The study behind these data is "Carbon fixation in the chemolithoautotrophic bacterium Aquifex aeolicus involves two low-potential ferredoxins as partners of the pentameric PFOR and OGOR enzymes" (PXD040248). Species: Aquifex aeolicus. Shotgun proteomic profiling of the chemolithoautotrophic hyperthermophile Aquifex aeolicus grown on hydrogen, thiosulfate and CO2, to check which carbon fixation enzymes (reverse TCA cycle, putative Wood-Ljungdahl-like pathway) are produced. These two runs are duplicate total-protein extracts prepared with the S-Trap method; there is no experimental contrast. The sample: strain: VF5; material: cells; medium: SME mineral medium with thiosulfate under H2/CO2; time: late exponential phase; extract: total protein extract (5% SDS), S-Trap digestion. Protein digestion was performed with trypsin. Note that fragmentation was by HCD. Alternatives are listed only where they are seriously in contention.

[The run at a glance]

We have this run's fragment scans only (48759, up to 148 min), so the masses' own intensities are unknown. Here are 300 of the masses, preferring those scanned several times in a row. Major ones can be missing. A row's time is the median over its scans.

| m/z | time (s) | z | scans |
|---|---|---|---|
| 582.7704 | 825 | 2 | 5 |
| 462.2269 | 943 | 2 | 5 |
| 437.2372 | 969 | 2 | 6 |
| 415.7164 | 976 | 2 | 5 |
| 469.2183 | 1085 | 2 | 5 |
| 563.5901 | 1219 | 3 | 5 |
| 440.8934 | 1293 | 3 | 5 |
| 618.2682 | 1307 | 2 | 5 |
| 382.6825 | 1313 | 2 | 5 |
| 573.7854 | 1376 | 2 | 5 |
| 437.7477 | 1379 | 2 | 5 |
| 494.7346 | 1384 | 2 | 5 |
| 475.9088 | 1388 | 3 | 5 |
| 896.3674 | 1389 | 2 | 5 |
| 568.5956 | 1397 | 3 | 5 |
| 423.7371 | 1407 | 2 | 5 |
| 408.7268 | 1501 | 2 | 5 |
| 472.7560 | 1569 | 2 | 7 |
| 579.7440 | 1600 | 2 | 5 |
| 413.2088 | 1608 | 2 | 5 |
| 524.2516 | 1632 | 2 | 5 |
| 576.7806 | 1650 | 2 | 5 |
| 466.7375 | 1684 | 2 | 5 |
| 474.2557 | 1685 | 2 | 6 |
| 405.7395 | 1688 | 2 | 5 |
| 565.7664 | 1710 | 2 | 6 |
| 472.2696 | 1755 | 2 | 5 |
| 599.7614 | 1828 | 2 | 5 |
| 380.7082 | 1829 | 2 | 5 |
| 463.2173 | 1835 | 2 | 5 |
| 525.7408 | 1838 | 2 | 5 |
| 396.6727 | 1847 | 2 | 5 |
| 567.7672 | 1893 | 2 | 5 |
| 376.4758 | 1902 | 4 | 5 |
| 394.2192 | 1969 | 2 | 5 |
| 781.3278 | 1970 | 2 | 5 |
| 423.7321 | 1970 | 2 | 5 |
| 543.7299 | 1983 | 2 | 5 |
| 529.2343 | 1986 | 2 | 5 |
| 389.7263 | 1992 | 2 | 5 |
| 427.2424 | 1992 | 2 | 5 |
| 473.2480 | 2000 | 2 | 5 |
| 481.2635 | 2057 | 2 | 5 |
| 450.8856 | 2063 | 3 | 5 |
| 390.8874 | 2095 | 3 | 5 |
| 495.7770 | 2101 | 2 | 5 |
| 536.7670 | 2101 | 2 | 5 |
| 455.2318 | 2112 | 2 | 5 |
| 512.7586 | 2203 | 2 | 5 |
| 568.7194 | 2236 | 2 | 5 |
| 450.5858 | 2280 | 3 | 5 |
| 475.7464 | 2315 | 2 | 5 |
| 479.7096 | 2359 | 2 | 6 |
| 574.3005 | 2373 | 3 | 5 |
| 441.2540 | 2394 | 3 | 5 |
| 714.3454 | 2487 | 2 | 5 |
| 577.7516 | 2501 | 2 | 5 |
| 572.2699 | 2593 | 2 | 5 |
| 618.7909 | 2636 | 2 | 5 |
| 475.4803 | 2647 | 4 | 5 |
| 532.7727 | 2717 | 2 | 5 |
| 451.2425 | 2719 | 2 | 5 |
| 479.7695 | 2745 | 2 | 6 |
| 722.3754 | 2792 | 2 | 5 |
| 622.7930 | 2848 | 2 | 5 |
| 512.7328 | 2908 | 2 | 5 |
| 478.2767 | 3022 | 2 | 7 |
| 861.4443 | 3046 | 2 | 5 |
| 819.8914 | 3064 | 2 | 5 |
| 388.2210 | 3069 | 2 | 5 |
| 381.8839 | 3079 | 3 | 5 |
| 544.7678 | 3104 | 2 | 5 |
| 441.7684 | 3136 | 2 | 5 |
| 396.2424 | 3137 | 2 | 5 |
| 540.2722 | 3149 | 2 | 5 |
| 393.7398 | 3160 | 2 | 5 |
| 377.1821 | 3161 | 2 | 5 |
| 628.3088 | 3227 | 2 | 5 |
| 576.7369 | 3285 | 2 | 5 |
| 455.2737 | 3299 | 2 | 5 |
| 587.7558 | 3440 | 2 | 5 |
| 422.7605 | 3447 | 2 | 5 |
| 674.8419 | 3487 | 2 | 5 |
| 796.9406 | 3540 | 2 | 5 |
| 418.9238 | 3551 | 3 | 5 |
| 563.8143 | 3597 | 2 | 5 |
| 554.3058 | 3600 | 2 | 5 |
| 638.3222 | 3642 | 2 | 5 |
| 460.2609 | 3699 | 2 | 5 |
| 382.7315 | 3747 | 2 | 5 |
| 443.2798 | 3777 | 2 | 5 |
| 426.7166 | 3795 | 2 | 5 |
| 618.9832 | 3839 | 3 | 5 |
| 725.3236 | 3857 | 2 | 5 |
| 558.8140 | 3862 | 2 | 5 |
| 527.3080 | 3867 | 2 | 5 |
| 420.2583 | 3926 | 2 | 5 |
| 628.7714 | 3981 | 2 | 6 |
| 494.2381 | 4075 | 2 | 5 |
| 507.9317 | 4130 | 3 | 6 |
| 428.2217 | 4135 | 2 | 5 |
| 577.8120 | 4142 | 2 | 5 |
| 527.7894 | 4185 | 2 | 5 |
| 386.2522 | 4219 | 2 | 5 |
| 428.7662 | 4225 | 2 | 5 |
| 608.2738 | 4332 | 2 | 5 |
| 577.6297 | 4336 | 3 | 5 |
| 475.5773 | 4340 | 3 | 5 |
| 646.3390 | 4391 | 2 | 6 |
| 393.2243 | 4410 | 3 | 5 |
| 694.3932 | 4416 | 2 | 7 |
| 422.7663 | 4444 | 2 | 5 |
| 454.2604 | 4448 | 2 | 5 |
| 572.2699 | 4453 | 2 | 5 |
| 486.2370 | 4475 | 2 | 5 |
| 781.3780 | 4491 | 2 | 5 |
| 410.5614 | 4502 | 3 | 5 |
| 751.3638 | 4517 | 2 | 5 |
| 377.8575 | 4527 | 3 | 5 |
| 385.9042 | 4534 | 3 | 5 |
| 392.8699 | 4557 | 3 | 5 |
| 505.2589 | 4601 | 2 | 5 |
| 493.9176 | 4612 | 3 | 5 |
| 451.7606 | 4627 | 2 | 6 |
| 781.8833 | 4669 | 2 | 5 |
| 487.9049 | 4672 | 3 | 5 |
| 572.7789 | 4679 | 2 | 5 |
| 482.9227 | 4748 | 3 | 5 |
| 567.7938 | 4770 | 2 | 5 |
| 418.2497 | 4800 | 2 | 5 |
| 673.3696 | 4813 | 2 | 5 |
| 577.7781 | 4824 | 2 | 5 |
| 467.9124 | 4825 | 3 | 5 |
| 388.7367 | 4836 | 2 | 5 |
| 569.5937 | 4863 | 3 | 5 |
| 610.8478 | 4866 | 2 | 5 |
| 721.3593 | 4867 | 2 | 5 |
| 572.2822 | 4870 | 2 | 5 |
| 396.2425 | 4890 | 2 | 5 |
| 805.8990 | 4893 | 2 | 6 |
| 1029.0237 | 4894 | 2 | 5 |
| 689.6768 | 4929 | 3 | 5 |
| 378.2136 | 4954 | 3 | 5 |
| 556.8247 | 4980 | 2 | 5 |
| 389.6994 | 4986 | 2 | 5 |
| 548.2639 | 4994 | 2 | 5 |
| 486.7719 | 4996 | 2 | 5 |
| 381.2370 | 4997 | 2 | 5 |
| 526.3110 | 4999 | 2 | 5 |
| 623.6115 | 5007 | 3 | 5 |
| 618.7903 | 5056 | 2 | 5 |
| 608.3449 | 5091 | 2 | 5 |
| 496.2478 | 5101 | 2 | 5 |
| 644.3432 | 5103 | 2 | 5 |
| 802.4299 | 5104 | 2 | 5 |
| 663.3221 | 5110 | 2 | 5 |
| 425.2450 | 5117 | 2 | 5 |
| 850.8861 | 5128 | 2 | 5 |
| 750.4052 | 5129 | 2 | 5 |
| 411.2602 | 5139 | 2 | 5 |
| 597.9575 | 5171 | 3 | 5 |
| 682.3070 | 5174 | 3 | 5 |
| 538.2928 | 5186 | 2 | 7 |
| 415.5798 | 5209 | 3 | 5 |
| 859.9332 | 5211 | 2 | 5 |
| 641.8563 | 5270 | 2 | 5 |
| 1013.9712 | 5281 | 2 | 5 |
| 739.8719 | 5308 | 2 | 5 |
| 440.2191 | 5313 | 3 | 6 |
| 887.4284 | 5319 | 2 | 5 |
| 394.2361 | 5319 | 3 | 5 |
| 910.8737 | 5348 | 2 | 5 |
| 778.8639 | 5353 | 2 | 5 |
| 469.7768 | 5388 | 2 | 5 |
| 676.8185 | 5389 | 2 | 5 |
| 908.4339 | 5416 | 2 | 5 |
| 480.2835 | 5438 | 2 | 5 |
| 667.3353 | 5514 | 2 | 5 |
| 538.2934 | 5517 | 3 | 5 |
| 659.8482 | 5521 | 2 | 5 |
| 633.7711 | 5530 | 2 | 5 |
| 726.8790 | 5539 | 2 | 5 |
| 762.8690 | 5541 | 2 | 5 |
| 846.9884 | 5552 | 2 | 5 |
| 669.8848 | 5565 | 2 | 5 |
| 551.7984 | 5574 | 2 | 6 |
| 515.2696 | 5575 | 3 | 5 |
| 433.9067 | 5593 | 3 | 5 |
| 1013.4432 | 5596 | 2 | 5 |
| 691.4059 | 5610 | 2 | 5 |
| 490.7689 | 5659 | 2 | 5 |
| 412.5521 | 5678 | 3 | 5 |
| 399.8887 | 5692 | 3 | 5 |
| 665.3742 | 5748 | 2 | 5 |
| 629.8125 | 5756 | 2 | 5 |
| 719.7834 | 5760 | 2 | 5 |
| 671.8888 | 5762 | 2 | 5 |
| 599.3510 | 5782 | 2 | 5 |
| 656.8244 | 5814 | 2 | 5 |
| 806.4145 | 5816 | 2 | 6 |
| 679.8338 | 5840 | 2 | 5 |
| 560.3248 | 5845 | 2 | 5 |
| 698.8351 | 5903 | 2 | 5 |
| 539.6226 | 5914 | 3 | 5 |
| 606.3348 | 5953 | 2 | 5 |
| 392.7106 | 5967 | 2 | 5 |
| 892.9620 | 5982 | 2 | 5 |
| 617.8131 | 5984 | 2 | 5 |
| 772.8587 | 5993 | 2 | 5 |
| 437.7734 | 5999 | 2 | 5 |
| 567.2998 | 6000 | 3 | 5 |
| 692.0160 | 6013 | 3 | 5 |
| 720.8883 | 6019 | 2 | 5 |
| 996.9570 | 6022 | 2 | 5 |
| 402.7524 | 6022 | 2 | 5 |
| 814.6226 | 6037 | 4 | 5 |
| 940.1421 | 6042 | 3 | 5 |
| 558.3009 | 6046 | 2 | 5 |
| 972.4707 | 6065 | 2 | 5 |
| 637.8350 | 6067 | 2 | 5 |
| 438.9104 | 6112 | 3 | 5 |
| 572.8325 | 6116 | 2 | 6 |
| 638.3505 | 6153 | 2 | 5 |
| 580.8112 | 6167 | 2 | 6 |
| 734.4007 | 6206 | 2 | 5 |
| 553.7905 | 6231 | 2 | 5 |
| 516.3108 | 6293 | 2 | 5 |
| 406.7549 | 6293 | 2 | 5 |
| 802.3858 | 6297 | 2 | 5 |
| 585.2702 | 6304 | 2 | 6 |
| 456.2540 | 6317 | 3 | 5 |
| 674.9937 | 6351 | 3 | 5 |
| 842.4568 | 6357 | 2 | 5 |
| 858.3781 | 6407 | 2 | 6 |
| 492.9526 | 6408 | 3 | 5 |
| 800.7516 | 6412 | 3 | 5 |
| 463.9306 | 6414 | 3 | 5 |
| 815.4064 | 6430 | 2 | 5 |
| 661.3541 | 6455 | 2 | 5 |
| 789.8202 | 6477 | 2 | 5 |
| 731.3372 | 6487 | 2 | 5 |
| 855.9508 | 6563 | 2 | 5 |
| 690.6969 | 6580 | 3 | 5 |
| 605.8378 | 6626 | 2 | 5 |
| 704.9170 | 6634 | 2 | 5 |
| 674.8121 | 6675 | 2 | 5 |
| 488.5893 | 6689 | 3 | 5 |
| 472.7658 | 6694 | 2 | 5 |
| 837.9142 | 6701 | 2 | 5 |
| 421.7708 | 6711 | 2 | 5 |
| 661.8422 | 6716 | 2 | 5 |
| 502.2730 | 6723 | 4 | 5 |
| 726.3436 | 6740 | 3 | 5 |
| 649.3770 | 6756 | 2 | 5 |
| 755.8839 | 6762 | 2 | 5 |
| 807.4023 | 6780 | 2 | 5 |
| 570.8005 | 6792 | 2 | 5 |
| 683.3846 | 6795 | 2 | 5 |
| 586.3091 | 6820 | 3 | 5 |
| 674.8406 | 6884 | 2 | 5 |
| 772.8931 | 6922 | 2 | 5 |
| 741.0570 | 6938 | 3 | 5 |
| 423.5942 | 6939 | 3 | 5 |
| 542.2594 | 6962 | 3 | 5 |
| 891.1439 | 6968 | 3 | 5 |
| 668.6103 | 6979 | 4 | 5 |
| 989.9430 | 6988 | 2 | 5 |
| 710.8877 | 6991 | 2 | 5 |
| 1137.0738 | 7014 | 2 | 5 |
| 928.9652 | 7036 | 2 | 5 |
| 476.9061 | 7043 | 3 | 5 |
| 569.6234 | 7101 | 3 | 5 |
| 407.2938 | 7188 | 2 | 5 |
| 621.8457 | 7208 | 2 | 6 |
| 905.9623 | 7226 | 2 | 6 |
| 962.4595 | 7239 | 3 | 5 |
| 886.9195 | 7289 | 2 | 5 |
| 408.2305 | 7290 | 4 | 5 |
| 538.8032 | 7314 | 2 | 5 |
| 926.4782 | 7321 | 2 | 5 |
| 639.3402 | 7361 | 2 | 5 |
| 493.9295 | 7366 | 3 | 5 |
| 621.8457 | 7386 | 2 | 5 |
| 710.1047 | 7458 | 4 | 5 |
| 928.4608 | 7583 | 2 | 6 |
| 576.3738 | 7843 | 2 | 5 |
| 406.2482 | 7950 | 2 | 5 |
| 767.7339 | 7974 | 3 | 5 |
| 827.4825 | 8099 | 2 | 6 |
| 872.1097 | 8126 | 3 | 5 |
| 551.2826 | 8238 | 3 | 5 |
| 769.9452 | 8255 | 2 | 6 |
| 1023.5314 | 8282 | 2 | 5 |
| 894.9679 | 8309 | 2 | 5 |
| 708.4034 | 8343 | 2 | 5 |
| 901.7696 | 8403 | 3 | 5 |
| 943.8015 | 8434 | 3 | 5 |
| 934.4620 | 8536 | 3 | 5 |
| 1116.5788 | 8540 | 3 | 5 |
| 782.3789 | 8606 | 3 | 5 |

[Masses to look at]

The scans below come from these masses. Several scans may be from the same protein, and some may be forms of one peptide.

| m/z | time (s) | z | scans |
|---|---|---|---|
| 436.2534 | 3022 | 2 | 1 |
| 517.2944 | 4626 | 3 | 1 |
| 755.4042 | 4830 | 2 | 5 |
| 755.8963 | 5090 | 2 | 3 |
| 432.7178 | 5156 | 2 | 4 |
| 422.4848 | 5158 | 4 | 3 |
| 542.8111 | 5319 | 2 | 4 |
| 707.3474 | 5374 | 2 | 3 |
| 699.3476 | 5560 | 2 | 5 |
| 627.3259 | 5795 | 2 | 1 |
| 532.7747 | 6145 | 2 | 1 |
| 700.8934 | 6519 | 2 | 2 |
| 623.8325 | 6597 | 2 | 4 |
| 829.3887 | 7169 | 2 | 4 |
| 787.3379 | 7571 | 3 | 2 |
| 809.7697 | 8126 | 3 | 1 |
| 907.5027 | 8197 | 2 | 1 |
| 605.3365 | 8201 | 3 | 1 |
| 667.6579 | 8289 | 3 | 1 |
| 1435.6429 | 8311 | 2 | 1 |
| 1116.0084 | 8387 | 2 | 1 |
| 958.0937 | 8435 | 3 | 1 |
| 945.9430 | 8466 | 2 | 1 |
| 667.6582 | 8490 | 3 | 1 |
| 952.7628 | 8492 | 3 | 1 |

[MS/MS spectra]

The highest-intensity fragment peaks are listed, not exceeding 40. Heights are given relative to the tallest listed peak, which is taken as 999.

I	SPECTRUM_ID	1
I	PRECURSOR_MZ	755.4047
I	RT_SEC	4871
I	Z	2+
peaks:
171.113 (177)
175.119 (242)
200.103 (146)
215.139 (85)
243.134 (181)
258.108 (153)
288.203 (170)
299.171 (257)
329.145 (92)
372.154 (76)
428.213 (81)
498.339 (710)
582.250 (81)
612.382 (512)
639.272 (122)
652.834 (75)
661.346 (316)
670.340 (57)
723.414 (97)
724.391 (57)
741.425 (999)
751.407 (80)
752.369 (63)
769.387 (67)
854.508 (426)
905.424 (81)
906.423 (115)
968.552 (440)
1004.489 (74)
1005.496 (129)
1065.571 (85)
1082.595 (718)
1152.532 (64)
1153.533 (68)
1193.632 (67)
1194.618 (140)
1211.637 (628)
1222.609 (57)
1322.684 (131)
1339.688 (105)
Rank 1: VAQENNIENPILR
Confidence in the match: 99%
Competing matches: none
From: Protein aq_1857 (aq_1857, O67709)
Peak annotations: 175.119 y1, 288.203 y2, 498.339 y4, 612.382 y5, 741.425 y6, 854.508 y7, 968.552 y8, 1082.595 y9, 1211.637 y10, 1339.688 y11, 171.113 b2, 299.171 b3, 428.213 b4, 769.387 b7, 1222.609 b11, 723.414 y6-H2O, 724.391 y6-NH3, 1065.571 y9-NH3, 1193.632 y10-H2O, 1194.618 y10-NH3, 661.346 y11-H2O²⁺, 639.272 b6-NH3, 200.103 int AQ, 215.139 int IE-CO, 243.134 int IE, 258.108 int QE, 329.145 int AQE

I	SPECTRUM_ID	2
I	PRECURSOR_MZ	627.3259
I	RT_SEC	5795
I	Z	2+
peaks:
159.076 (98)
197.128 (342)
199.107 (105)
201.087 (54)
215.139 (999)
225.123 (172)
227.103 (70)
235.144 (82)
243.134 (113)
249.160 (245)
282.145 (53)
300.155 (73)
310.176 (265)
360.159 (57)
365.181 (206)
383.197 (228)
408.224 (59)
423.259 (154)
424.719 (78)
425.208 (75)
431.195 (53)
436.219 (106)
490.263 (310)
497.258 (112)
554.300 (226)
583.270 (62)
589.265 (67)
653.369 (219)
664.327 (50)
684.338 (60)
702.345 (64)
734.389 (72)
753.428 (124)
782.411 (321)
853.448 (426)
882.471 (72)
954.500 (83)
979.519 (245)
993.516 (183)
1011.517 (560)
Rank 1: EIGTAEVMLYK
Confidence in the match: 99%
Competing matches: none
From: Sulfur oxidation protein SoxB (soxB, O67671)
Peak annotations: 310.176 y2, 423.259 y3, 554.300 y4, 653.369 y5, 782.411 y6, 853.448 y7, 954.500 y8, 1011.517 y9, 243.134 b2, 300.155 b3, 497.258 y9-H2O²⁺, 225.123 b2-H2O, 282.145 b3-H2O, 383.197 b4-H2O, 583.270 b6-H2O, 215.139 a2, 159.076 int GT, 201.087 int AE, 360.159 int EVM, 431.195 int AEVM

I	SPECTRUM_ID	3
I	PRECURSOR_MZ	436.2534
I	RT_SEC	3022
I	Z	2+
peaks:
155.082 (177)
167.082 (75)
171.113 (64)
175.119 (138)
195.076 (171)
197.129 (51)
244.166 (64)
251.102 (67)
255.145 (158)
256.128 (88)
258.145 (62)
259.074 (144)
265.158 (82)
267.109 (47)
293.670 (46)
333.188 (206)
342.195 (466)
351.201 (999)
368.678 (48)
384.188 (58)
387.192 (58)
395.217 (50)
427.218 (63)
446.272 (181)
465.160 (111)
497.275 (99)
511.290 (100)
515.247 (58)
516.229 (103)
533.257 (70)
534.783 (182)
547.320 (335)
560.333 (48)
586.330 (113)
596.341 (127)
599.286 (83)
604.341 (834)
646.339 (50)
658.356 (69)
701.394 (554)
Rank 1: GLPGTITGR
Confidence in the match: 99%
Competing matches: none
From: Sulfur oxidation protein SoxB (soxB, O67671)
Peak annotations: 175.119 y1, 333.188 y3, 446.272 y4, 547.320 y5, 604.341 y6, 701.394 y7, 351.201 y7²⁺, 171.113 b2, 265.158 y5-H2O²⁺, 586.330 y6-H2O, 293.670 y6-H2O²⁺, 342.195 y7-H2O²⁺, 155.082 int PG, 256.128 int PGT

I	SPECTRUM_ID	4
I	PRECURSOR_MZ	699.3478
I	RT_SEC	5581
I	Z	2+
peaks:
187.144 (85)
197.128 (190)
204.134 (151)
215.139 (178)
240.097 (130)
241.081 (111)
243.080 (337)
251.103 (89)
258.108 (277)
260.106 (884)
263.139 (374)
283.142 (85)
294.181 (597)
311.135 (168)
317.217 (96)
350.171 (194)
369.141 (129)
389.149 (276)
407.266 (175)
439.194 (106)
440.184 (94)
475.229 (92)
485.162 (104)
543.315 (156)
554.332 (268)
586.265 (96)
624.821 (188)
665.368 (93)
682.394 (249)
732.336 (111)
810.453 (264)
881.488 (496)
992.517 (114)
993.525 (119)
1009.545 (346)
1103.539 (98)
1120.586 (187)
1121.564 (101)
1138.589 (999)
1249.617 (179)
Rank 1: MQEQAQQFIFK
Confidence in the match: 99%
Competing matches: none
From: Protein aq_1857 (aq_1857, O67709)
Peak annotations: 294.181 y2, 407.266 y3, 554.332 y4, 682.394 y5, 810.453 y6, 881.488 y7, 1009.545 y8, 1138.589 y9, 260.106 b2, 389.149 b3, 665.368 y5-NH3, 992.517 y8-NH3, 1120.586 y9-H2O, 1121.564 y9-NH3, 1249.617 y10-NH3, 624.821 y10-H2O²⁺, 243.080 b2-NH3, 240.097 int QE-H2O, 258.108 int QE, 475.229 int AQQF, 993.525 y8-NH3 M+1

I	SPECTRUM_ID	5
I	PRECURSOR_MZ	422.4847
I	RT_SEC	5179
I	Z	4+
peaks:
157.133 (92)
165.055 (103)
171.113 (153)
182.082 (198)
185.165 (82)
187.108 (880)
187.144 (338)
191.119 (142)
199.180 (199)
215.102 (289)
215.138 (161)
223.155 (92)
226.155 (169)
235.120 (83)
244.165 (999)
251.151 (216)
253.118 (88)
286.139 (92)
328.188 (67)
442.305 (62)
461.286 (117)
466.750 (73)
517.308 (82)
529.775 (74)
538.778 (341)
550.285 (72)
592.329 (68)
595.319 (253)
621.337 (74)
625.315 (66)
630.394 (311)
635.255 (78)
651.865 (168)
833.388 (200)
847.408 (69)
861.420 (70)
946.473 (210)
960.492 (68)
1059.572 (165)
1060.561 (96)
Rank 1: GIDVIISGHTHDVVPK
Confidence in the match: 99%
Competing matches: none
From: Sulfur oxidation protein SoxB (soxB, O67671)
Peak annotations: 244.165 y2, 442.305 y4, 466.750 y8²⁺, 538.778 y10²⁺, 595.319 y11²⁺, 651.865 y12²⁺, 171.113 b2, 286.139 b3, 226.155 y2-H2O, 529.775 y10-H2O²⁺, 328.188 int IDV

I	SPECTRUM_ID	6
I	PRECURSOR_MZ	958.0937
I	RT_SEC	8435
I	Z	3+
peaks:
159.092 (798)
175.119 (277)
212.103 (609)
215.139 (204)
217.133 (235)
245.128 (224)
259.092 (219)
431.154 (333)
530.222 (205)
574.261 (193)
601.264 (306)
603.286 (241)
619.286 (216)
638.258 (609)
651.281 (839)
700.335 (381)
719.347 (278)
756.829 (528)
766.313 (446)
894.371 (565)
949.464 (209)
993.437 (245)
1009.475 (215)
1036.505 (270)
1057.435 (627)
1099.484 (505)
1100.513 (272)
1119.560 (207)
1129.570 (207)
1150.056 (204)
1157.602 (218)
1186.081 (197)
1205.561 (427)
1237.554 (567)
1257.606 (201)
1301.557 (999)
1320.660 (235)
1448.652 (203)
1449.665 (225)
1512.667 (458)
Rank 1: AVWEDVADNVFNPNPFYQQGGDM[+15.9949]SR
Confidence in the match: 90%
Competing matches: none
From: Sulfur oxidation protein SoxB (soxB, O67671)
Peak annotations: 175.119 y1, 638.258 y6, 766.313 y7, 894.371 y8, 1057.435 y9, 1301.557 y11, 651.281 y11²⁺, 756.829 y13²⁺, 601.264 b5, 700.335 b6, 574.261 y6-CH4SO, 993.437 y9-CH4SO, 1237.554 y11-CH4SO, 619.286 y11-CH4SO²⁺, 1448.652 y13-CH4SO, 212.103 int NP, 217.133 int PF-CO, 245.128 int PF, 431.154 int WED, 530.222 int VWED, 159.092 Imm-W, 1449.665 y13-CH4SO M+1

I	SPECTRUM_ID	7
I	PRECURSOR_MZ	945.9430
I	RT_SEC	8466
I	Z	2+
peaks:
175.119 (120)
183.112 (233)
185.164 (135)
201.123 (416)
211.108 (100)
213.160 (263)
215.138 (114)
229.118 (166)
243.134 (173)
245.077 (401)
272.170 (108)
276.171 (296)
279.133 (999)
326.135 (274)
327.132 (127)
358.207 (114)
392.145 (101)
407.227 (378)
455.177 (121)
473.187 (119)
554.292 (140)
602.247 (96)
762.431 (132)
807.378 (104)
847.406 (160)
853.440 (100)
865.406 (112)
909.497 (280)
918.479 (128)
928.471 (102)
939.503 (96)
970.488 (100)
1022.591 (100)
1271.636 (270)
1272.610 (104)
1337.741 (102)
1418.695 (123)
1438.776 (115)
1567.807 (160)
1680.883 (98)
Rank 1: EVDEFGFEGDLVFKPY
Confidence in the match: 90%
Competing matches: none
From: Sulfur oxidation protein SoxB (soxB, O67671)
Peak annotations: 279.133 y2, 407.227 y3, 554.292 y4, 1271.636 y11, 1418.695 y12, 229.118 b2, 473.187 b4, 211.108 b2-H2O, 326.135 b3-H2O, 455.177 b4-H2O, 602.247 b5-H2O, 201.123 a2, 185.164 int LV-CO, 213.160 int LV, 245.077 int DE, 276.171 int FK, 392.145 int DEF

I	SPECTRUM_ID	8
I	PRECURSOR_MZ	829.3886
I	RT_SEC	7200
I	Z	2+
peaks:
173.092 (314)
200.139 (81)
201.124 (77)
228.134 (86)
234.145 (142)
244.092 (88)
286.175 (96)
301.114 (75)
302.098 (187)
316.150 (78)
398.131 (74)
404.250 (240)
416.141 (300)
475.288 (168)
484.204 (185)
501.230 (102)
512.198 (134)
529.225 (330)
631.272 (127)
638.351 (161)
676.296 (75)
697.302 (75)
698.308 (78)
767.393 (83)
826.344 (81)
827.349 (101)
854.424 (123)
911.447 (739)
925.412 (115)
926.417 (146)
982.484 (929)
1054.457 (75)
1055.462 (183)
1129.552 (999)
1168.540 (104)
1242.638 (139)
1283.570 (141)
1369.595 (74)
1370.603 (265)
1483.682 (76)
Rank 1: unassigned
A peptide near this m/z would explain some peaks: TALSDLEVEYEEEK (2+), giving 173.092 b2, 286.175 b3, 697.302 y5, 826.344 y6, 925.412 y7, 1054.457 y8, 1369.595 y11

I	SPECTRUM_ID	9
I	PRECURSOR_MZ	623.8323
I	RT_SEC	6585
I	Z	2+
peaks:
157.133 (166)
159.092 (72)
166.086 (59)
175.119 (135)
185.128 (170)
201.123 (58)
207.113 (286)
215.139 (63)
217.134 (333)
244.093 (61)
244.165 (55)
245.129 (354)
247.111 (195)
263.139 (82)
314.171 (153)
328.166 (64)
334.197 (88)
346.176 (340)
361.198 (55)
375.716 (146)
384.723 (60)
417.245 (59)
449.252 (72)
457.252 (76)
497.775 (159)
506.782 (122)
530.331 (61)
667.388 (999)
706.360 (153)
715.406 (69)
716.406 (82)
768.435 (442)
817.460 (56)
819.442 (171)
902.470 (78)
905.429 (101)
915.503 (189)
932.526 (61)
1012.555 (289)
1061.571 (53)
Rank 1: SFPFTPIANPR
Confidence in the match: 99%
Competing matches: none
From: Sulfur oxidation protein SoxB (soxB, O67671)
Peak annotations: 175.119 y1, 457.252 y4, 667.388 y6, 334.197 y6²⁺, 768.435 y7, 384.723 y7²⁺, 915.503 y8, 1012.555 y9, 506.782 y9²⁺, 375.716 y7-H2O²⁺, 449.252 y8-H2O²⁺, 497.775 y9-H2O²⁺, 207.113 a2, 157.133 int IA-CO, 185.128 int IA, 217.134 int FP-CO, 245.129 int FP, 328.166 int PFT-H2O, 346.176 int PFT

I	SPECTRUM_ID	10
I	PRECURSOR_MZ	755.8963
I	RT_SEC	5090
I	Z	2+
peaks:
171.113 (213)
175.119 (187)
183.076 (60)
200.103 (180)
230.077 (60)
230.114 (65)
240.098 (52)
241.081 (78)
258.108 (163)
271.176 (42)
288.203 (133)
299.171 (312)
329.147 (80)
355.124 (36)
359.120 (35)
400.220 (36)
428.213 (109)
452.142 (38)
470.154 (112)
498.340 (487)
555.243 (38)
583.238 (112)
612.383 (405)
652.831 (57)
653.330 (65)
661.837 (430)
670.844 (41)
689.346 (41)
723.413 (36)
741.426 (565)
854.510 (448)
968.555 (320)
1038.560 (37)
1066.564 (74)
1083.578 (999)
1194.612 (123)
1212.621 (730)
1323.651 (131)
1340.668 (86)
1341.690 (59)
Against scan 1, the neutral mass is about 0.98 Da heavier. Shared peaks include scan 1's b4, y1, y2, y4, y5, y6, y7 and y8. Moved by the same mass: scan 1's y9 to 1083.578, y10 to 1212.621, y11 to 1340.668.
Rank 1: VAQEN[+0.9840]NIENPILR
Confidence in the match: 98%
Competing matches: none
From: Protein aq_1857 (aq_1857, O67709)
Peak annotations: 175.119 y1, 288.203 y2, 498.340 y4, 612.383 y5, 741.426 y6, 854.510 y7, 968.555 y8, 1083.578 y9, 1212.621 y10, 1340.668 y11, 670.844 y11²⁺, 171.113 b2, 299.171 b3, 428.213 b4, 723.413 y6-H2O, 1194.612 y10-H2O, 1323.651 y11-NH3, 661.837 y11-H2O²⁺, 271.176 a3, 400.220 a4, 200.103 int AQ, 230.077 int N[+0.9840]N, 230.114 int QE-CO, 240.098 int QE-H2O, 258.108 int QE, 329.147 int AQE, 359.120 int EN[+0.9840]N

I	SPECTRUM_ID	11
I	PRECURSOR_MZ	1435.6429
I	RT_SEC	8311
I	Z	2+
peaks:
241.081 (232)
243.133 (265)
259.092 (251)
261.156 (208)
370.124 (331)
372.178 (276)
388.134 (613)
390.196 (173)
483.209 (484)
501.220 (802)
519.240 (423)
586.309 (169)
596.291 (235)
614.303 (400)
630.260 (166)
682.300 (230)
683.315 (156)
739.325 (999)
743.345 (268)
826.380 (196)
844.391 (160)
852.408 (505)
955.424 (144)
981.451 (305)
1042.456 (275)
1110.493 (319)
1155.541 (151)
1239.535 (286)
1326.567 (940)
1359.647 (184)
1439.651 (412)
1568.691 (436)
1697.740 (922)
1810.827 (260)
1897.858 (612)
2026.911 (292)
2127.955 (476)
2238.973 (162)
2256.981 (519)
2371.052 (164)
Rank 1: EEELIETESIEELSEEELGYEENK
Confidence in the match: 99%
Competing matches: none
From: Glycine cleavage system H protein 4 (gcvH4, O67192)
Peak annotations: 261.156 y2, 390.196 y3, 519.240 y4, 682.300 y5, 739.325 y6, 852.408 y7, 981.451 y8, 1110.493 y9, 1239.535 y10, 1326.567 y11, 1439.651 y12, 1568.691 y13, 1697.740 y14, 1810.827 y15, 1897.858 y16, 2026.911 y17, 2127.955 y18, 2256.981 y19, 259.092 b2, 388.134 b3, 501.220 b4, 614.303 b5, 743.345 b6, 844.391 b7, 2238.973 y19-H2O, 241.081 b2-H2O, 370.124 b3-H2O, 483.209 b4-H2O, 596.291 b5-H2O, 826.380 b7-H2O, 955.424 b8-H2O, 1042.456 b9-H2O, 1155.541 b10-H2O, 586.309 a5, 243.133 int EL, 372.178 int EEL

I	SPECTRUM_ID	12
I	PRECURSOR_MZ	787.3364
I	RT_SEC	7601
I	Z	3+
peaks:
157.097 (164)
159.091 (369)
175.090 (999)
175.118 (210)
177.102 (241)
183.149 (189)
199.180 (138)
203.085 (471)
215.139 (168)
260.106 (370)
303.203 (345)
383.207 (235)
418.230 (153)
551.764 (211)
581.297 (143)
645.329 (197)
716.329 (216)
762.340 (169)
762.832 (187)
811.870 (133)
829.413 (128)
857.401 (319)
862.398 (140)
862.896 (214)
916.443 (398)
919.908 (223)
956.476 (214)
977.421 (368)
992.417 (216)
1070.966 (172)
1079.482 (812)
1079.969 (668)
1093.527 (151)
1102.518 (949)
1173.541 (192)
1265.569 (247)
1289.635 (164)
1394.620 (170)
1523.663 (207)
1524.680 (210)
Rank 1: AMGFDDTVEEGDHVFEYDGVK
Confidence in the match: 99%
Competing matches: none
From: Protein aq_1857 (aq_1857, O67709)
Peak annotations: 303.203 y3, 418.230 y4, 581.297 y5, 857.401 y7, 956.476 y8, 1093.527 y9, 1265.569 y11, 1394.620 y12, 1523.663 y13, 762.340 y13²⁺, 811.870 y14²⁺, 862.398 y15²⁺, 919.908 y16²⁺, 977.421 y17²⁺, 1079.482 y19²⁺, 203.085 b2, 260.106 b3, 1070.966 y19-NH3²⁺, 175.090 a2, 157.097 int GV, 862.896 y15²⁺ M+1

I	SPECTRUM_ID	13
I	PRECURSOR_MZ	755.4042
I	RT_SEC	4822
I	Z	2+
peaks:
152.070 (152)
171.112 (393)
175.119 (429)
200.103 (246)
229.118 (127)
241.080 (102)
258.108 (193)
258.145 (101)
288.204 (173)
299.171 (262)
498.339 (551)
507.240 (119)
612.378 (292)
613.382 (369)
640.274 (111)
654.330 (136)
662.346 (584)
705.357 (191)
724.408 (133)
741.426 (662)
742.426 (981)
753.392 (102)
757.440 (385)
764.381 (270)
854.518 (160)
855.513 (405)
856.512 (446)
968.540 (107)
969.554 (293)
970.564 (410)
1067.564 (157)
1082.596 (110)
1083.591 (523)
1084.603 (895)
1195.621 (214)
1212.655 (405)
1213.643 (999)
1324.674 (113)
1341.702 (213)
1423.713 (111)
Same precursor as scan 1. Recurring here: scan 1's b2, b3, y1, y2, y4, y5, y6 and y9.
Rank 1: VAQENNIENPILR
Confidence in the match: 99%
Competing matches: none
From: Protein aq_1857 (aq_1857, O67709)
Peak annotations: 175.119 y1, 288.204 y2, 498.339 y4, 612.378 y5, 741.426 y6, 1082.596 y9, 171.112 b2, 299.171 b3

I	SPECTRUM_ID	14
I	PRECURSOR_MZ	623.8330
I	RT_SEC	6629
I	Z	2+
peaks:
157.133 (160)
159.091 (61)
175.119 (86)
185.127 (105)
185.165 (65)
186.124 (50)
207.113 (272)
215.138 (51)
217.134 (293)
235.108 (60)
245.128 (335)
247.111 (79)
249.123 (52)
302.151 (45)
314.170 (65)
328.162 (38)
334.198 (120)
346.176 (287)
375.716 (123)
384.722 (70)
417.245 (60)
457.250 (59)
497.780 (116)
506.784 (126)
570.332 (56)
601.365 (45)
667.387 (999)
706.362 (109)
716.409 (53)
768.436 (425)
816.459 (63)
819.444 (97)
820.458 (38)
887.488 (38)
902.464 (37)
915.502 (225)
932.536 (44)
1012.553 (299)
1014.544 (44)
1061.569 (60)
Same precursor as scan 9. Recurring here: scan 9's y4, y6, y6²⁺, y7, y7²⁺, y8, y9 and y9²⁺.
Rank 1: SFPFTPIANPR
Confidence in the match: 99%
Competing matches: none
From: Sulfur oxidation protein SoxB (soxB, O67671)
Peak annotations: 175.119 y1, 457.250 y4, 570.332 y5, 667.387 y6, 334.198 y6²⁺, 768.436 y7, 384.722 y7²⁺, 915.502 y8, 1012.553 y9, 506.784 y9²⁺, 235.108 b2, 375.716 y7-H2O²⁺, 497.780 y9-H2O²⁺, 207.113 a2, 157.133 int IA-CO, 185.127 int IA, 217.134 int FP-CO, 245.128 int FP, 249.123 int FT, 346.176 int PFT

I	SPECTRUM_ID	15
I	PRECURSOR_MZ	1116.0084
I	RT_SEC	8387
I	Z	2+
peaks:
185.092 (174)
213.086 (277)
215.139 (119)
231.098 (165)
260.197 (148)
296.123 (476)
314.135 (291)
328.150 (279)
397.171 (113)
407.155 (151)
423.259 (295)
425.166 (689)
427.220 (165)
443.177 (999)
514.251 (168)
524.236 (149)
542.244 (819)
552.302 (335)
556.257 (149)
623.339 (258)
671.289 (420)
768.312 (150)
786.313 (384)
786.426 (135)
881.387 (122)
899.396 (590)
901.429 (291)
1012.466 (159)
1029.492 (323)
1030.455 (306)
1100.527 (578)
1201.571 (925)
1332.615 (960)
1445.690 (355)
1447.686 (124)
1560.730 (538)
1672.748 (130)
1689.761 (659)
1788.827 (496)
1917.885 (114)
Rank 1: DPTEVEDLMTAQDYAEYLK
Confidence in the match: 99%
Competing matches: none
From: Glycine cleavage system H protein 4 (gcvH4, O67192)
Peak annotations: 260.197 y2, 423.259 y3, 552.302 y4, 623.339 y5, 901.429 y7, 1029.492 y8, 1100.527 y9, 1201.571 y10, 1332.615 y11, 1445.690 y12, 1560.730 y13, 1689.761 y14, 1788.827 y15, 1917.885 y16, 213.086 b2, 314.135 b3, 443.177 b4, 542.244 b5, 671.289 b6, 786.313 b7, 899.396 b8, 1012.466 y8-NH3, 1672.748 y14-NH3, 296.123 b3-H2O, 425.166 b4-H2O, 524.236 b5-H2O, 768.312 b7-H2O, 881.387 b8-H2O, 185.092 a2, 514.251 a5, 231.098 int TE, 328.150 int PTE, 407.155 int QDY, 427.220 int PTEV, 556.257 int PTEVE

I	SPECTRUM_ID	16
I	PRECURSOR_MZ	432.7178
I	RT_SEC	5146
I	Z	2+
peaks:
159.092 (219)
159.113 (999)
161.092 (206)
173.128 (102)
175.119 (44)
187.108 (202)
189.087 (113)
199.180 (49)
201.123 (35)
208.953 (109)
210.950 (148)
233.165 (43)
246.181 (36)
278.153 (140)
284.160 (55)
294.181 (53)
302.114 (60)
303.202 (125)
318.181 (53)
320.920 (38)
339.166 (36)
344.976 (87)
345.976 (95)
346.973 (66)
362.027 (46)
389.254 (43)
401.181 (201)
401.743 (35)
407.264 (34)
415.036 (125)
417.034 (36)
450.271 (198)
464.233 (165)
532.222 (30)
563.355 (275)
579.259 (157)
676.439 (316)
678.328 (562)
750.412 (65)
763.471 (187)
Rank 1: SVVDWMK
Confidence in the match: 99%
Competing matches: none
From: Sulfur oxidation protein SoxB (soxB, O67671)
Peak annotations: 278.153 y2, 464.233 y3, 579.259 y4, 678.328 y5, 187.108 b2, 159.113 a2, 302.114 int DW, 401.181 int VDW, 532.222 int VDWM, 159.092 Imm-W
Apparently also in the isolation window: TSILFGVK (2+), giving 189.087 b2, 246.181 y2, 303.202 y3, 450.271 y4, 563.355 y5, 676.439 y6, 763.471 y7

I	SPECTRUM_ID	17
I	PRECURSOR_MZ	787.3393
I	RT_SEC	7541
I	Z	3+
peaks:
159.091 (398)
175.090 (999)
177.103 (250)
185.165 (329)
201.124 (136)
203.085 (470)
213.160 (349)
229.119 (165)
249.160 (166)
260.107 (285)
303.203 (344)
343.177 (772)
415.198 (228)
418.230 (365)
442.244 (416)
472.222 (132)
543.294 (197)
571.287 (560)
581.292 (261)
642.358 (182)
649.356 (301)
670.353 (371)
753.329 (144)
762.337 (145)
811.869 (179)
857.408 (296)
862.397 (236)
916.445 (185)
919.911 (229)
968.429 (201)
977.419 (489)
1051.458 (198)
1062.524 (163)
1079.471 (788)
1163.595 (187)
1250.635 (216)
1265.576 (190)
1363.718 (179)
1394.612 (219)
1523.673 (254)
The same precursor as scan 12. Shared peaks include that scan's y12, y13, y13²⁺, y14²⁺, y15²⁺, y16²⁺, y17²⁺ and y19²⁺.
Rank 1: AMGFDDTVEEGDHVFEYDGVK
Confidence in the match: 99%
Competing matches: none
From: Protein aq_1857 (aq_1857, O67709)
Peak annotations: 303.203 y3, 418.230 y4, 581.292 y5, 857.408 y7, 1265.576 y11, 1394.612 y12, 1523.673 y13, 762.337 y13²⁺, 811.869 y14²⁺, 862.397 y15²⁺, 919.911 y16²⁺, 977.419 y17²⁺, 1079.471 y19²⁺, 203.085 b2, 260.107 b3, 753.329 y13-H2O²⁺, 968.429 y17-H2O²⁺, 175.090 a2, 201.124 int TV, 229.119 int VE

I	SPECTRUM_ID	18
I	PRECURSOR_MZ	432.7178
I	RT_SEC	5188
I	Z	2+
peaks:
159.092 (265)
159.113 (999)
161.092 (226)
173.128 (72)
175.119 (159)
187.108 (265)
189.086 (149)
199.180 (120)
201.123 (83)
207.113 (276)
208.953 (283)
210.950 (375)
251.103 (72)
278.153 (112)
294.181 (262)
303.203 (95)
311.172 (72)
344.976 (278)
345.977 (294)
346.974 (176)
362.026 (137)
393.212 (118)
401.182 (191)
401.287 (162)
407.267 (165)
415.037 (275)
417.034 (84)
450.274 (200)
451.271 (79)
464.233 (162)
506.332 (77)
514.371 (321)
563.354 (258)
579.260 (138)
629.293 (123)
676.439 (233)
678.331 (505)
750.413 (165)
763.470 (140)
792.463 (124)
The same precursor as scan 16. Shared peaks include that scan's b2, y2, y3, y4 and y5.
Rank 1: SVVDWMK
Confidence in the match: 98%
Competing matches: none
From: Sulfur oxidation protein SoxB (soxB, O67671)
Peak annotations: 278.153 y2, 464.233 y3, 579.260 y4, 678.331 y5, 187.108 b2, 159.113 a2, 401.182 int VDW, 159.092 Imm-W
Apparently also in the isolation window: TSILFGVK (2+), giving 189.086 b2, 303.203 y3, 450.274 y4, 563.354 y5, 676.439 y6, 763.470 y7

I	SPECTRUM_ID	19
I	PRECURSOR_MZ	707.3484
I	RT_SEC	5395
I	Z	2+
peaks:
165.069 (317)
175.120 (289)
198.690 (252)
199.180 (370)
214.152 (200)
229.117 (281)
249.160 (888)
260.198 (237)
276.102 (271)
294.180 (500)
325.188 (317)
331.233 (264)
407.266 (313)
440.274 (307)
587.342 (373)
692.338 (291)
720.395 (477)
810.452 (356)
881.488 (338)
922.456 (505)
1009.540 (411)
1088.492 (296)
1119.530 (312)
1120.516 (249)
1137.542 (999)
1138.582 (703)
Compared with scan 4, the neutral mass is about 16.00 Da heavier. Recurring here: that scan's y2, y3, y6, y7, y8 and y9. Shifted by that mass: scan 4's b2 to 276.102.
Rank 1: M[+15.9949]QEQAQQFIFK
Confidence in the match: 99%
Competing matches: none
From: Protein aq_1857 (aq_1857, O67709)
Peak annotations: 294.180 y2, 407.266 y3, 810.452 y6, 881.488 y7, 1009.540 y8, 1138.582 y9, 276.102 b2, 1120.516 b9

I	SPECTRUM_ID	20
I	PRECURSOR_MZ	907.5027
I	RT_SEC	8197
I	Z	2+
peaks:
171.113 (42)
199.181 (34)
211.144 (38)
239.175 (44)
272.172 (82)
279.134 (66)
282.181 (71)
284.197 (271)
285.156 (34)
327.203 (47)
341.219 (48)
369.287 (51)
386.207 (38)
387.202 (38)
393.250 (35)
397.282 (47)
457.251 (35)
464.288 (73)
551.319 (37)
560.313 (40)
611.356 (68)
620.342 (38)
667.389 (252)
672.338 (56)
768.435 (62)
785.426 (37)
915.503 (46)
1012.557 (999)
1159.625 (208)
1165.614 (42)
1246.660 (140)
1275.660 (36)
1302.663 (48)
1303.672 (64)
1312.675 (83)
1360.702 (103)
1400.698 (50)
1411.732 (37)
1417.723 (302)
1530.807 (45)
Relative to scan 14, this peptide measures about 567.34 Da heavier. Recurring here: that scan's y4, y6, y7, y8 and y9.
Rank 1: LGIIGNSFPFTPIANPR
Confidence in the match: 99%
Competing matches: none
From: Sulfur oxidation protein SoxB (soxB, O67671)
Peak annotations: 272.172 y2, 457.251 y4, 667.389 y6, 768.435 y7, 915.503 y8, 1012.557 y9, 1159.625 y10, 1246.660 y11, 1360.702 y12, 1417.723 y13, 1530.807 y14, 171.113 b2, 284.197 b3, 397.282 b4, 672.338 y12-NH3²⁺, 1400.698 y13-NH3, 551.319 b6-NH3, 785.426 b8-NH3, 369.287 a4, 211.144 int PI, 282.181 int PIA, 285.156 int IGN, 341.219 int GIIG

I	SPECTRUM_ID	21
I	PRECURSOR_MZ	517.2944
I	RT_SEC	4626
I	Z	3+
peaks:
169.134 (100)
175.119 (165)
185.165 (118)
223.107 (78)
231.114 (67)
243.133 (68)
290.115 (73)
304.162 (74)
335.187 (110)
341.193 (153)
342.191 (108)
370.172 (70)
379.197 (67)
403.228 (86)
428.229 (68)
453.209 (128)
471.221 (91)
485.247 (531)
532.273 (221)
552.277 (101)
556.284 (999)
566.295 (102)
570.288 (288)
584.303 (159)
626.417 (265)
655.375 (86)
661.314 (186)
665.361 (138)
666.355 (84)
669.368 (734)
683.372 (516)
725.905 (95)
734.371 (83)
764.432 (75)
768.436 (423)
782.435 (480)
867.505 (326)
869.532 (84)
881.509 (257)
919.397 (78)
Rank 1: VPGTNTIVVIAGSHGK
Confidence in the match: 99%
Competing matches: none
From: Sulfur oxidation protein SoxB (soxB, O67671)
Peak annotations: 341.193 y3, 428.229 y4, 485.247 y5, 556.284 y6, 669.368 y7, 335.187 y7²⁺, 768.436 y8, 867.505 y9, 725.905 y15²⁺, 570.288 b6, 683.372 b7, 782.435 b8, 881.509 b9, 552.277 b6-H2O, 665.361 b7-H2O, 764.432 b8-H2O, 169.134 a2, 655.375 a7, 370.172 int PGTN, 471.221 int PGTNT, 584.303 int PGTNTI

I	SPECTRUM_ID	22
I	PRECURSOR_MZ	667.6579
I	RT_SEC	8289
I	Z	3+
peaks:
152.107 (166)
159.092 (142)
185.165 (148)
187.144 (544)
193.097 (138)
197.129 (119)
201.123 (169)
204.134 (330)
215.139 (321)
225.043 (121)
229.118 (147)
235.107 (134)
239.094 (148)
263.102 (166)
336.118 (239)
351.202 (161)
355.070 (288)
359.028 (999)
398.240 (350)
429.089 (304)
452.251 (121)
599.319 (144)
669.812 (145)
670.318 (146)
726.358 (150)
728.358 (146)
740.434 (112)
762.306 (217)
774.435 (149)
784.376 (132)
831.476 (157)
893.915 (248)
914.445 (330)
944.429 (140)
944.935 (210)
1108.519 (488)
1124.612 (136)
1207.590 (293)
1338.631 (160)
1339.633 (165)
Rank 1: LTGYDLMVGHWEFTFGK
Confidence in the match: 99%
Competing matches: none
From: Sulfur oxidation protein SoxB (soxB, O67671)
Peak annotations: 204.134 y2, 351.202 y3, 452.251 y4, 599.319 y5, 728.358 y6, 914.445 y7, 1108.519 y9, 1207.590 y10, 1338.631 y11, 669.812 y11²⁺, 726.358 y12²⁺, 893.915 y15²⁺, 944.429 y16²⁺, 215.139 b2, 197.129 b2-H2O, 187.144 a2, 201.123 int DL-CO, 229.118 int DL, 336.118 int GYD, 159.092 Imm-W, 670.318 y11²⁺ M+1, 944.935 y16²⁺ M+1, 1339.633 y11 M+1

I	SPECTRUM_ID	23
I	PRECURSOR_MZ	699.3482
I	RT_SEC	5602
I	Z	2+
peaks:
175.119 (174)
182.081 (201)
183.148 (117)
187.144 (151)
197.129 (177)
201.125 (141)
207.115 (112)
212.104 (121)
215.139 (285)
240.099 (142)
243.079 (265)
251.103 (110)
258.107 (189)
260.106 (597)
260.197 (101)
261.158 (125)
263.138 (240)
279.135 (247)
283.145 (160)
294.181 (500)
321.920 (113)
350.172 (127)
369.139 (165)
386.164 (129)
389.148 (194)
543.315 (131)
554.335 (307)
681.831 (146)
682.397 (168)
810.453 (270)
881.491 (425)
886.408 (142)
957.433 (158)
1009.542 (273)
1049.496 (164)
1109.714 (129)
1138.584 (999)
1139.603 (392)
Same precursor as scan 4 and at about the same time. Recurring here: scan 4's b3, y2, y4, y5, y6, y7, y8 and y9.
Rank 1: MQEQAQQFIFK
Confidence in the match: 99%
Competing matches: none
From: Protein aq_1857 (aq_1857, O67709)
Peak annotations: 294.181 y2, 554.335 y4, 682.397 y5, 810.453 y6, 881.491 y7, 1009.542 y8, 1138.584 y9, 260.106 b2, 389.148 b3, 243.079 b2-NH3, 240.099 int QE-H2O, 258.107 int QE, 261.158 int FI, 386.164 int QEQ

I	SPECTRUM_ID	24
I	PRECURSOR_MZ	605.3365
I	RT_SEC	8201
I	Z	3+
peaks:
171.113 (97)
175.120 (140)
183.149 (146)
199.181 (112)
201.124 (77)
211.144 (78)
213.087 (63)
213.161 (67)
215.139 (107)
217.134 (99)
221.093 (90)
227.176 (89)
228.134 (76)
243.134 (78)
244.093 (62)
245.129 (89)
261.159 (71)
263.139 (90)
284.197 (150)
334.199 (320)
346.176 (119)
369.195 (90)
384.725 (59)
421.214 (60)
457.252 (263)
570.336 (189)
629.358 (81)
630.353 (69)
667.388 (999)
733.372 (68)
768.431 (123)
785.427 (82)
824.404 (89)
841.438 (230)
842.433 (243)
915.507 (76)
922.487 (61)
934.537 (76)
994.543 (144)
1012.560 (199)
The same neutral mass as scan 20, in a different charge state and at about the same time. Recurring here: scan 20's b2, b3, y4, y6, y7, y8 and y9.
Rank 1: LGIIGNSFPFTPIANPR
Confidence in the match: 99%
Competing matches: none
From: Sulfur oxidation protein SoxB (soxB, O67671)
Peak annotations: 175.120 y1, 457.252 y4, 570.336 y5, 667.388 y6, 334.199 y6²⁺, 768.431 y7, 384.725 y7²⁺, 915.507 y8, 1012.560 y9, 171.113 b2, 284.197 b3, 994.543 y9-H2O, 785.427 b8-NH3, 183.149 int PI-CO, 199.181 int II-CO, 211.144 int PI, 217.134 int FP-CO, 227.176 int II, 245.129 int FP, 346.176 int PFT

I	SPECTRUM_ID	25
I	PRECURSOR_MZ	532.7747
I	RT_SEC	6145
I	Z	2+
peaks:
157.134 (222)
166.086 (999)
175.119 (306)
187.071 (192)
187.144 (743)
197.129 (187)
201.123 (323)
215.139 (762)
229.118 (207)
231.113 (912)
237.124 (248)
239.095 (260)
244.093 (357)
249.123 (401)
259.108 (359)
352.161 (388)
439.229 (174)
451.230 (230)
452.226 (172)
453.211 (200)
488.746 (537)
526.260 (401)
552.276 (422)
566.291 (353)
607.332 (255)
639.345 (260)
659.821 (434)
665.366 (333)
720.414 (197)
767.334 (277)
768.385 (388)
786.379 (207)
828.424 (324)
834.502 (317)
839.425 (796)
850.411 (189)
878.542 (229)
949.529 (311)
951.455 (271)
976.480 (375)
Rank 1: ITVDHVYAF
Confidence in the match: 99%
Competing matches: none
From: Sulfur oxidation protein SoxB (soxB, O67671)
Peak annotations: 166.086 y1, 237.124 y2, 850.411 y7, 951.455 y8, 215.139 b2, 566.291 b5, 665.366 b6, 828.424 b7, 197.129 b2-H2O, 187.144 a2, 352.161 int VDH, 451.230 int VDHV, 453.211 int TVDH

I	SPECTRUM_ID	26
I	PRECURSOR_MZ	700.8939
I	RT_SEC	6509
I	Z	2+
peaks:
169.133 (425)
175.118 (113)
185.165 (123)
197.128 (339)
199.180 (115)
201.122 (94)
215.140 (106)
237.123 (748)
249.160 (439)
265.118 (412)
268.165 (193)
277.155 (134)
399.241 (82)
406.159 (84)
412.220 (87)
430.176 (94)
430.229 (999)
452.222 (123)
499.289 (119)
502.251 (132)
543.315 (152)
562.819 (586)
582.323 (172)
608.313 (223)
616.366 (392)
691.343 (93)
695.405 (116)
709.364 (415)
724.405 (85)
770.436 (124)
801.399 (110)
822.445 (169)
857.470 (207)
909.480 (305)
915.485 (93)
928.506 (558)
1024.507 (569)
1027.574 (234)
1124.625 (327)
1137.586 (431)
Rank 1: LYPVASNLIPADK
Confidence in the match: 99%
Competing matches: none
From: Sulfur oxidation protein SoxB (soxB, O67671)
Peak annotations: 430.229 y4, 543.315 y5, 770.436 y7, 857.470 y8, 928.506 y9, 1027.574 y10, 1124.625 y11, 562.819 y11²⁺, 277.155 b2, 412.220 y4-H2O, 249.160 a2, 268.165 int PVA, 582.323 int PVASNL
Apparently also in the isolation window: TYIDSLTGVYNR (2+), giving 175.118 y1, 265.118 b2, 452.222 y3, 608.313 y5, 709.364 y6, 822.445 y7, 909.480 y8, 1024.507 y9, 1137.586 y10

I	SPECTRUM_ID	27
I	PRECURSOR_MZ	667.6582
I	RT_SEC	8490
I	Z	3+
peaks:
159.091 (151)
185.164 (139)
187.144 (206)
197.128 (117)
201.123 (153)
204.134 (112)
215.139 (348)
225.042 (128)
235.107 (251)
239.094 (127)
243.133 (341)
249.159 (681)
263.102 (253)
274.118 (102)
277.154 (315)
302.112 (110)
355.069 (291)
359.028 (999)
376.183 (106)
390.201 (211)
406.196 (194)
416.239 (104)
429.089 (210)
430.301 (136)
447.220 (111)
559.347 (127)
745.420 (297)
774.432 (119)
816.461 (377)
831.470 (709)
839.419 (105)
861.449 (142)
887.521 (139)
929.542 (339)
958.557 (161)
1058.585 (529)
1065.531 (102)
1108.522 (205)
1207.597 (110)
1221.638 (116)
Same precursor as scan 22, but 3 min later. The peaks in common include that scan's b2, y2, y9 and y10.
Rank 1: LTGYDLMVGHWEFTFGK
Confidence in the match: 90%
Competing matches: none
From: Sulfur oxidation protein SoxB (soxB, O67671)
Peak annotations: 204.134 y2, 1108.522 y9, 1207.597 y10, 215.139 b2, 197.128 b2-H2O, 187.144 a2, 159.091 Imm-W

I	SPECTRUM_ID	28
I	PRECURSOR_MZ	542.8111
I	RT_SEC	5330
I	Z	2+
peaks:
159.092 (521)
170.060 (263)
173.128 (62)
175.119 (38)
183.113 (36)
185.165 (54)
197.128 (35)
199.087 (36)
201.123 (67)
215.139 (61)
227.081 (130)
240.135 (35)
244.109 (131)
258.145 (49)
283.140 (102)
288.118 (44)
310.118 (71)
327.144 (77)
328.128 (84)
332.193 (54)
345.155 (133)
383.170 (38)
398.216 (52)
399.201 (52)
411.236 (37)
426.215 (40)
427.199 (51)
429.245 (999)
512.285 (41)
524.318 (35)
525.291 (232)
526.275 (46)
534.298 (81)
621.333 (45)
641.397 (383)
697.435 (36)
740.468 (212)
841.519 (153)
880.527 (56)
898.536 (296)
Rank 1: WGTVVLPGQK
Confidence in the match: 99%
Competing matches: none
From: Sulfur oxidation protein SoxB (soxB, O67671)
Peak annotations: 332.193 y3, 429.245 y4, 641.397 y6, 740.468 y7, 841.519 y8, 898.536 y9, 244.109 b2, 345.155 b3, 258.145 y2-NH3, 411.236 y4-H2O, 880.527 y9-H2O, 327.144 b3-H2O, 426.215 b4-H2O, 534.298 precursor-NH3²⁺, 173.128 int TV-CO, 183.113 int TV-H2O, 201.123 int TV, 283.140 int PGQ, 159.092 Imm-W

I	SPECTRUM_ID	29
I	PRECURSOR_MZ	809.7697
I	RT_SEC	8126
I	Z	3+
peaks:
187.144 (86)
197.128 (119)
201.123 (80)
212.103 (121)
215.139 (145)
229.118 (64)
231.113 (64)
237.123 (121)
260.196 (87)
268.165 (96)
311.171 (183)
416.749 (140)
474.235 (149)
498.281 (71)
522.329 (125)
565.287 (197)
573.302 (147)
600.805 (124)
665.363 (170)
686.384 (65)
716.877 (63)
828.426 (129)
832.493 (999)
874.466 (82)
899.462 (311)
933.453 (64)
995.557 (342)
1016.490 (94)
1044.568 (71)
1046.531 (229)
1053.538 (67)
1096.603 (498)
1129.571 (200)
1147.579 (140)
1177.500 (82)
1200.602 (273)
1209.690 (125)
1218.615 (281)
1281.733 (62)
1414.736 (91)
Against scan 25, this peptide measures about 1362.75 Da heavier. Recurring here: scan 25's b2, b6 and b7.
Rank 1: ITVDHVYAFTAITYPNVYVLK
Confidence in the match: 99%
Competing matches: none
From: Sulfur oxidation protein SoxB (soxB, O67671)
Peak annotations: 260.196 y2, 522.329 y4, 832.493 y7, 416.749 y7²⁺, 995.557 y8, 498.281 y8²⁺, 1096.603 y9, 1209.690 y10, 215.139 b2, 665.363 b6, 828.426 b7, 899.462 b8, 1046.531 b9, 1147.579 b10, 1218.615 b11, 716.877 b13²⁺, 197.128 b2-H2O, 1129.571 b10-H2O, 565.287 b10-H2O²⁺, 1200.602 b11-H2O, 600.805 b11-H2O²⁺, 1414.736 b13-H2O, 187.144 a2, 201.123 int TV, 212.103 int PN, 311.171 int PNV, 474.235 int YPNV, 573.302 int PNVYV, 686.384 int PNVYVL

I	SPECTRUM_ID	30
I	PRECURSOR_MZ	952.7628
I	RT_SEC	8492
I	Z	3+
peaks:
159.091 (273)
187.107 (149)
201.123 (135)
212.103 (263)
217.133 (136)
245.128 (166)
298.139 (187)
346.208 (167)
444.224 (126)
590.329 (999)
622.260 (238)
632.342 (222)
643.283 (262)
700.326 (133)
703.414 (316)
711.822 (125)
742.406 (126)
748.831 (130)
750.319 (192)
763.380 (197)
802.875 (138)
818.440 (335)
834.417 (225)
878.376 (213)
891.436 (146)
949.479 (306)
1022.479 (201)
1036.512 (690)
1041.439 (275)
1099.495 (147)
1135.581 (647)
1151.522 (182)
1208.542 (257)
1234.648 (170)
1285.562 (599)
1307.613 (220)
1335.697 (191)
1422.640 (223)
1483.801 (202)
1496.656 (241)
Compared with scan 6, this peptide measures about 15.99 Da lighter. Shared peaks include scan 6's b6. Moved by the same mass: that scan's y6 to 622.260, y7 to 750.319, y8 to 878.376, y9 to 1041.439, y11 to 1285.562.
Rank 1: AVWEDVADNVFNPNPFYQQGGDMSR
Confidence in the match: 90%
Competing matches: none
From: Sulfur oxidation protein SoxB (soxB, O67671)
Peak annotations: 622.260 y6, 750.319 y7, 878.376 y8, 1041.439 y9, 1285.562 y11, 643.283 y11²⁺, 1496.656 y13, 748.831 y13²⁺, 700.326 b6, 1099.495 b10, 159.091 Imm-W

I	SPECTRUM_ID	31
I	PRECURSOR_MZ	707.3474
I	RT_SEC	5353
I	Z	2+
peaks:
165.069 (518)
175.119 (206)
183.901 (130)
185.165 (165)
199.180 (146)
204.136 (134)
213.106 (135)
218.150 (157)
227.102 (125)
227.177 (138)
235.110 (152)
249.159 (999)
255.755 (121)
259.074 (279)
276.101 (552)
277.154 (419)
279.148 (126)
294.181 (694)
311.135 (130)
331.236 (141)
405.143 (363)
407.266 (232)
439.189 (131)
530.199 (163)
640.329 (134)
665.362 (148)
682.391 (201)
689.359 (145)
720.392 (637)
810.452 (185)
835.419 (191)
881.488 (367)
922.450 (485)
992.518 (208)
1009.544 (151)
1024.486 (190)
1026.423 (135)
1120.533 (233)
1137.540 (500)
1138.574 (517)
Same precursor as scan 19. Recurring here: scan 19's b2, y2, y3, y6, y7 and y8.
Rank 1: M[+15.9949]QEQAQQFIFK
Confidence in the match: 99%
Competing matches: none
From: Protein aq_1857 (aq_1857, O67709)
Peak annotations: 294.181 y2, 407.266 y3, 682.391 y5, 810.452 y6, 881.488 y7, 1009.544 y8, 276.101 b2, 405.143 b3, 277.154 y2-NH3, 665.362 y5-NH3, 992.518 y8-NH3, 259.074 b2-NH3

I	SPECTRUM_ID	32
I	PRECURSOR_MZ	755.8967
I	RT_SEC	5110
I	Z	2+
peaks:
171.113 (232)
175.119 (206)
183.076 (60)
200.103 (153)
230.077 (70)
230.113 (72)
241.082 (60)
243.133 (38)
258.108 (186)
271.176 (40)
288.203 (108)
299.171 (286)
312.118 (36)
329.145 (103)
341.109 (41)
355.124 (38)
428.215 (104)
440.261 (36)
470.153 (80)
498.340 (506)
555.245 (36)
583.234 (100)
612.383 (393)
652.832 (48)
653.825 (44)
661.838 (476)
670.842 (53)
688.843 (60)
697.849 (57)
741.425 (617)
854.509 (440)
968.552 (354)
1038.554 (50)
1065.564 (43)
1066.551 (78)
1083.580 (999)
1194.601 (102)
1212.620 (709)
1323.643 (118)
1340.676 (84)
Same precursor as scan 10 and at about the same time. The peaks in common include that scan's y5, y6, y7, y8, y9, y10, y11 and y11²⁺.
Rank 1: VAQEN[+0.9840]NIENPILR
Confidence in the match: 98%
Competing matches: none
From: Protein aq_1857 (aq_1857, O67709)
Peak annotations: 175.119 y1, 288.203 y2, 498.340 y4, 612.383 y5, 741.425 y6, 854.509 y7, 968.552 y8, 1083.580 y9, 1212.620 y10, 1340.676 y11, 670.842 y11²⁺, 171.113 b2, 299.171 b3, 428.215 b4, 1065.564 y9-H2O, 1066.551 y9-NH3, 1194.601 y10-H2O, 1323.643 y11-NH3, 661.838 y11-H2O²⁺, 697.849 y12-NH3²⁺, 271.176 a3, 200.103 int AQ, 230.077 int N[+0.9840]N, 230.113 int QE-CO, 243.133 int IE, 258.108 int QE, 329.145 int AQE

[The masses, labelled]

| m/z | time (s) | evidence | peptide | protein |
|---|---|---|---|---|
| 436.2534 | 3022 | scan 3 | GLPGTITGR | soxB |
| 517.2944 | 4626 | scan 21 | VPGTNTIVVIAGSHGK | soxB |
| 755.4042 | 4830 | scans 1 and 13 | VAQENNIENPILR | aq_1857 |
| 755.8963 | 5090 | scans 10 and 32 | VAQEN[+0.9840]NIENPILR | aq_1857 |
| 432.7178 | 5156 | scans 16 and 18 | SVVDWMK | soxB |
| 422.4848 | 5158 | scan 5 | GIDVIISGHTHDVVPK | soxB |
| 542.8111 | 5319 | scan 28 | WGTVVLPGQK | soxB |
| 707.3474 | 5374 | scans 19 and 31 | M[+15.9949]QEQAQQFIFK | aq_1857 |
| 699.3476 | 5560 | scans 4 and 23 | MQEQAQQFIFK | aq_1857 |
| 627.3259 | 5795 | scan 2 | EIGTAEVMLYK | soxB |
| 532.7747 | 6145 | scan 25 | ITVDHVYAF | soxB |
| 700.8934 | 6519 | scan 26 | LYPVASNLIPADK | soxB |
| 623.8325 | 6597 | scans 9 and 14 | SFPFTPIANPR | soxB |
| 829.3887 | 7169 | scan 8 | unknown | - |
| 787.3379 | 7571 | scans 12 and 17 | AMGFDDTVEEGDHVFEYDGVK | aq_1857 |
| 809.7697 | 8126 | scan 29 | ITVDHVYAFTAITYPNVYVLK | soxB |
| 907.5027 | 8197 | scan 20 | LGIIGNSFPFTPIANPR | soxB |
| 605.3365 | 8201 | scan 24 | LGIIGNSFPFTPIANPR | soxB |
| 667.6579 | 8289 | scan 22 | LTGYDLMVGHWEFTFGK | soxB |
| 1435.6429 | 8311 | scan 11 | EEELIETESIEELSEEELGYEENK | gcvH4 |
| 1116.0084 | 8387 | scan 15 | DPTEVEDLMTAQDYAEYLK | gcvH4 |
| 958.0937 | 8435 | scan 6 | AVWEDVADNVFNPNPFYQQGGDM[+15.9949]SR | soxB |
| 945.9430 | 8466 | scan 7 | EVDEFGFEGDLVFKPY | soxB |
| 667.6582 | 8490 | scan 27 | LTGYDLMVGHWEFTFGK | soxB |
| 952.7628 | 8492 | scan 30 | AVWEDVADNVFNPNPFYQQGGDMSR | soxB |

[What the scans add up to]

- Scans 1, 4, 10, 12, 13, 17, 19, 23, 31 and 32: 3 peptides of Protein aq_1857 (aq_1857, O67709). These scans cover residues 1-11, 23-35 and 49-69 of its 116 residues.
- Scans 2, 3, 5, 6, 7, 9, 14, 16, 18, 20, 21, 22, 24, 25, 26, 27, 28, 29 and 30: 14 peptides of Sulfur oxidation protein SoxB (soxB, O67671). These scans cover residues 75-83, 160-183, 207-222, 232-248, 299-314, 318-333, 354-366, 388-398, 432-462 and 470-494 of its 592 residues.
- Scans 11 and 15: 2 peptides of Glycine cleavage system H protein 4 (gcvH4, O67192). These scans cover residues 115-133 and 148-171 of its 171 residues.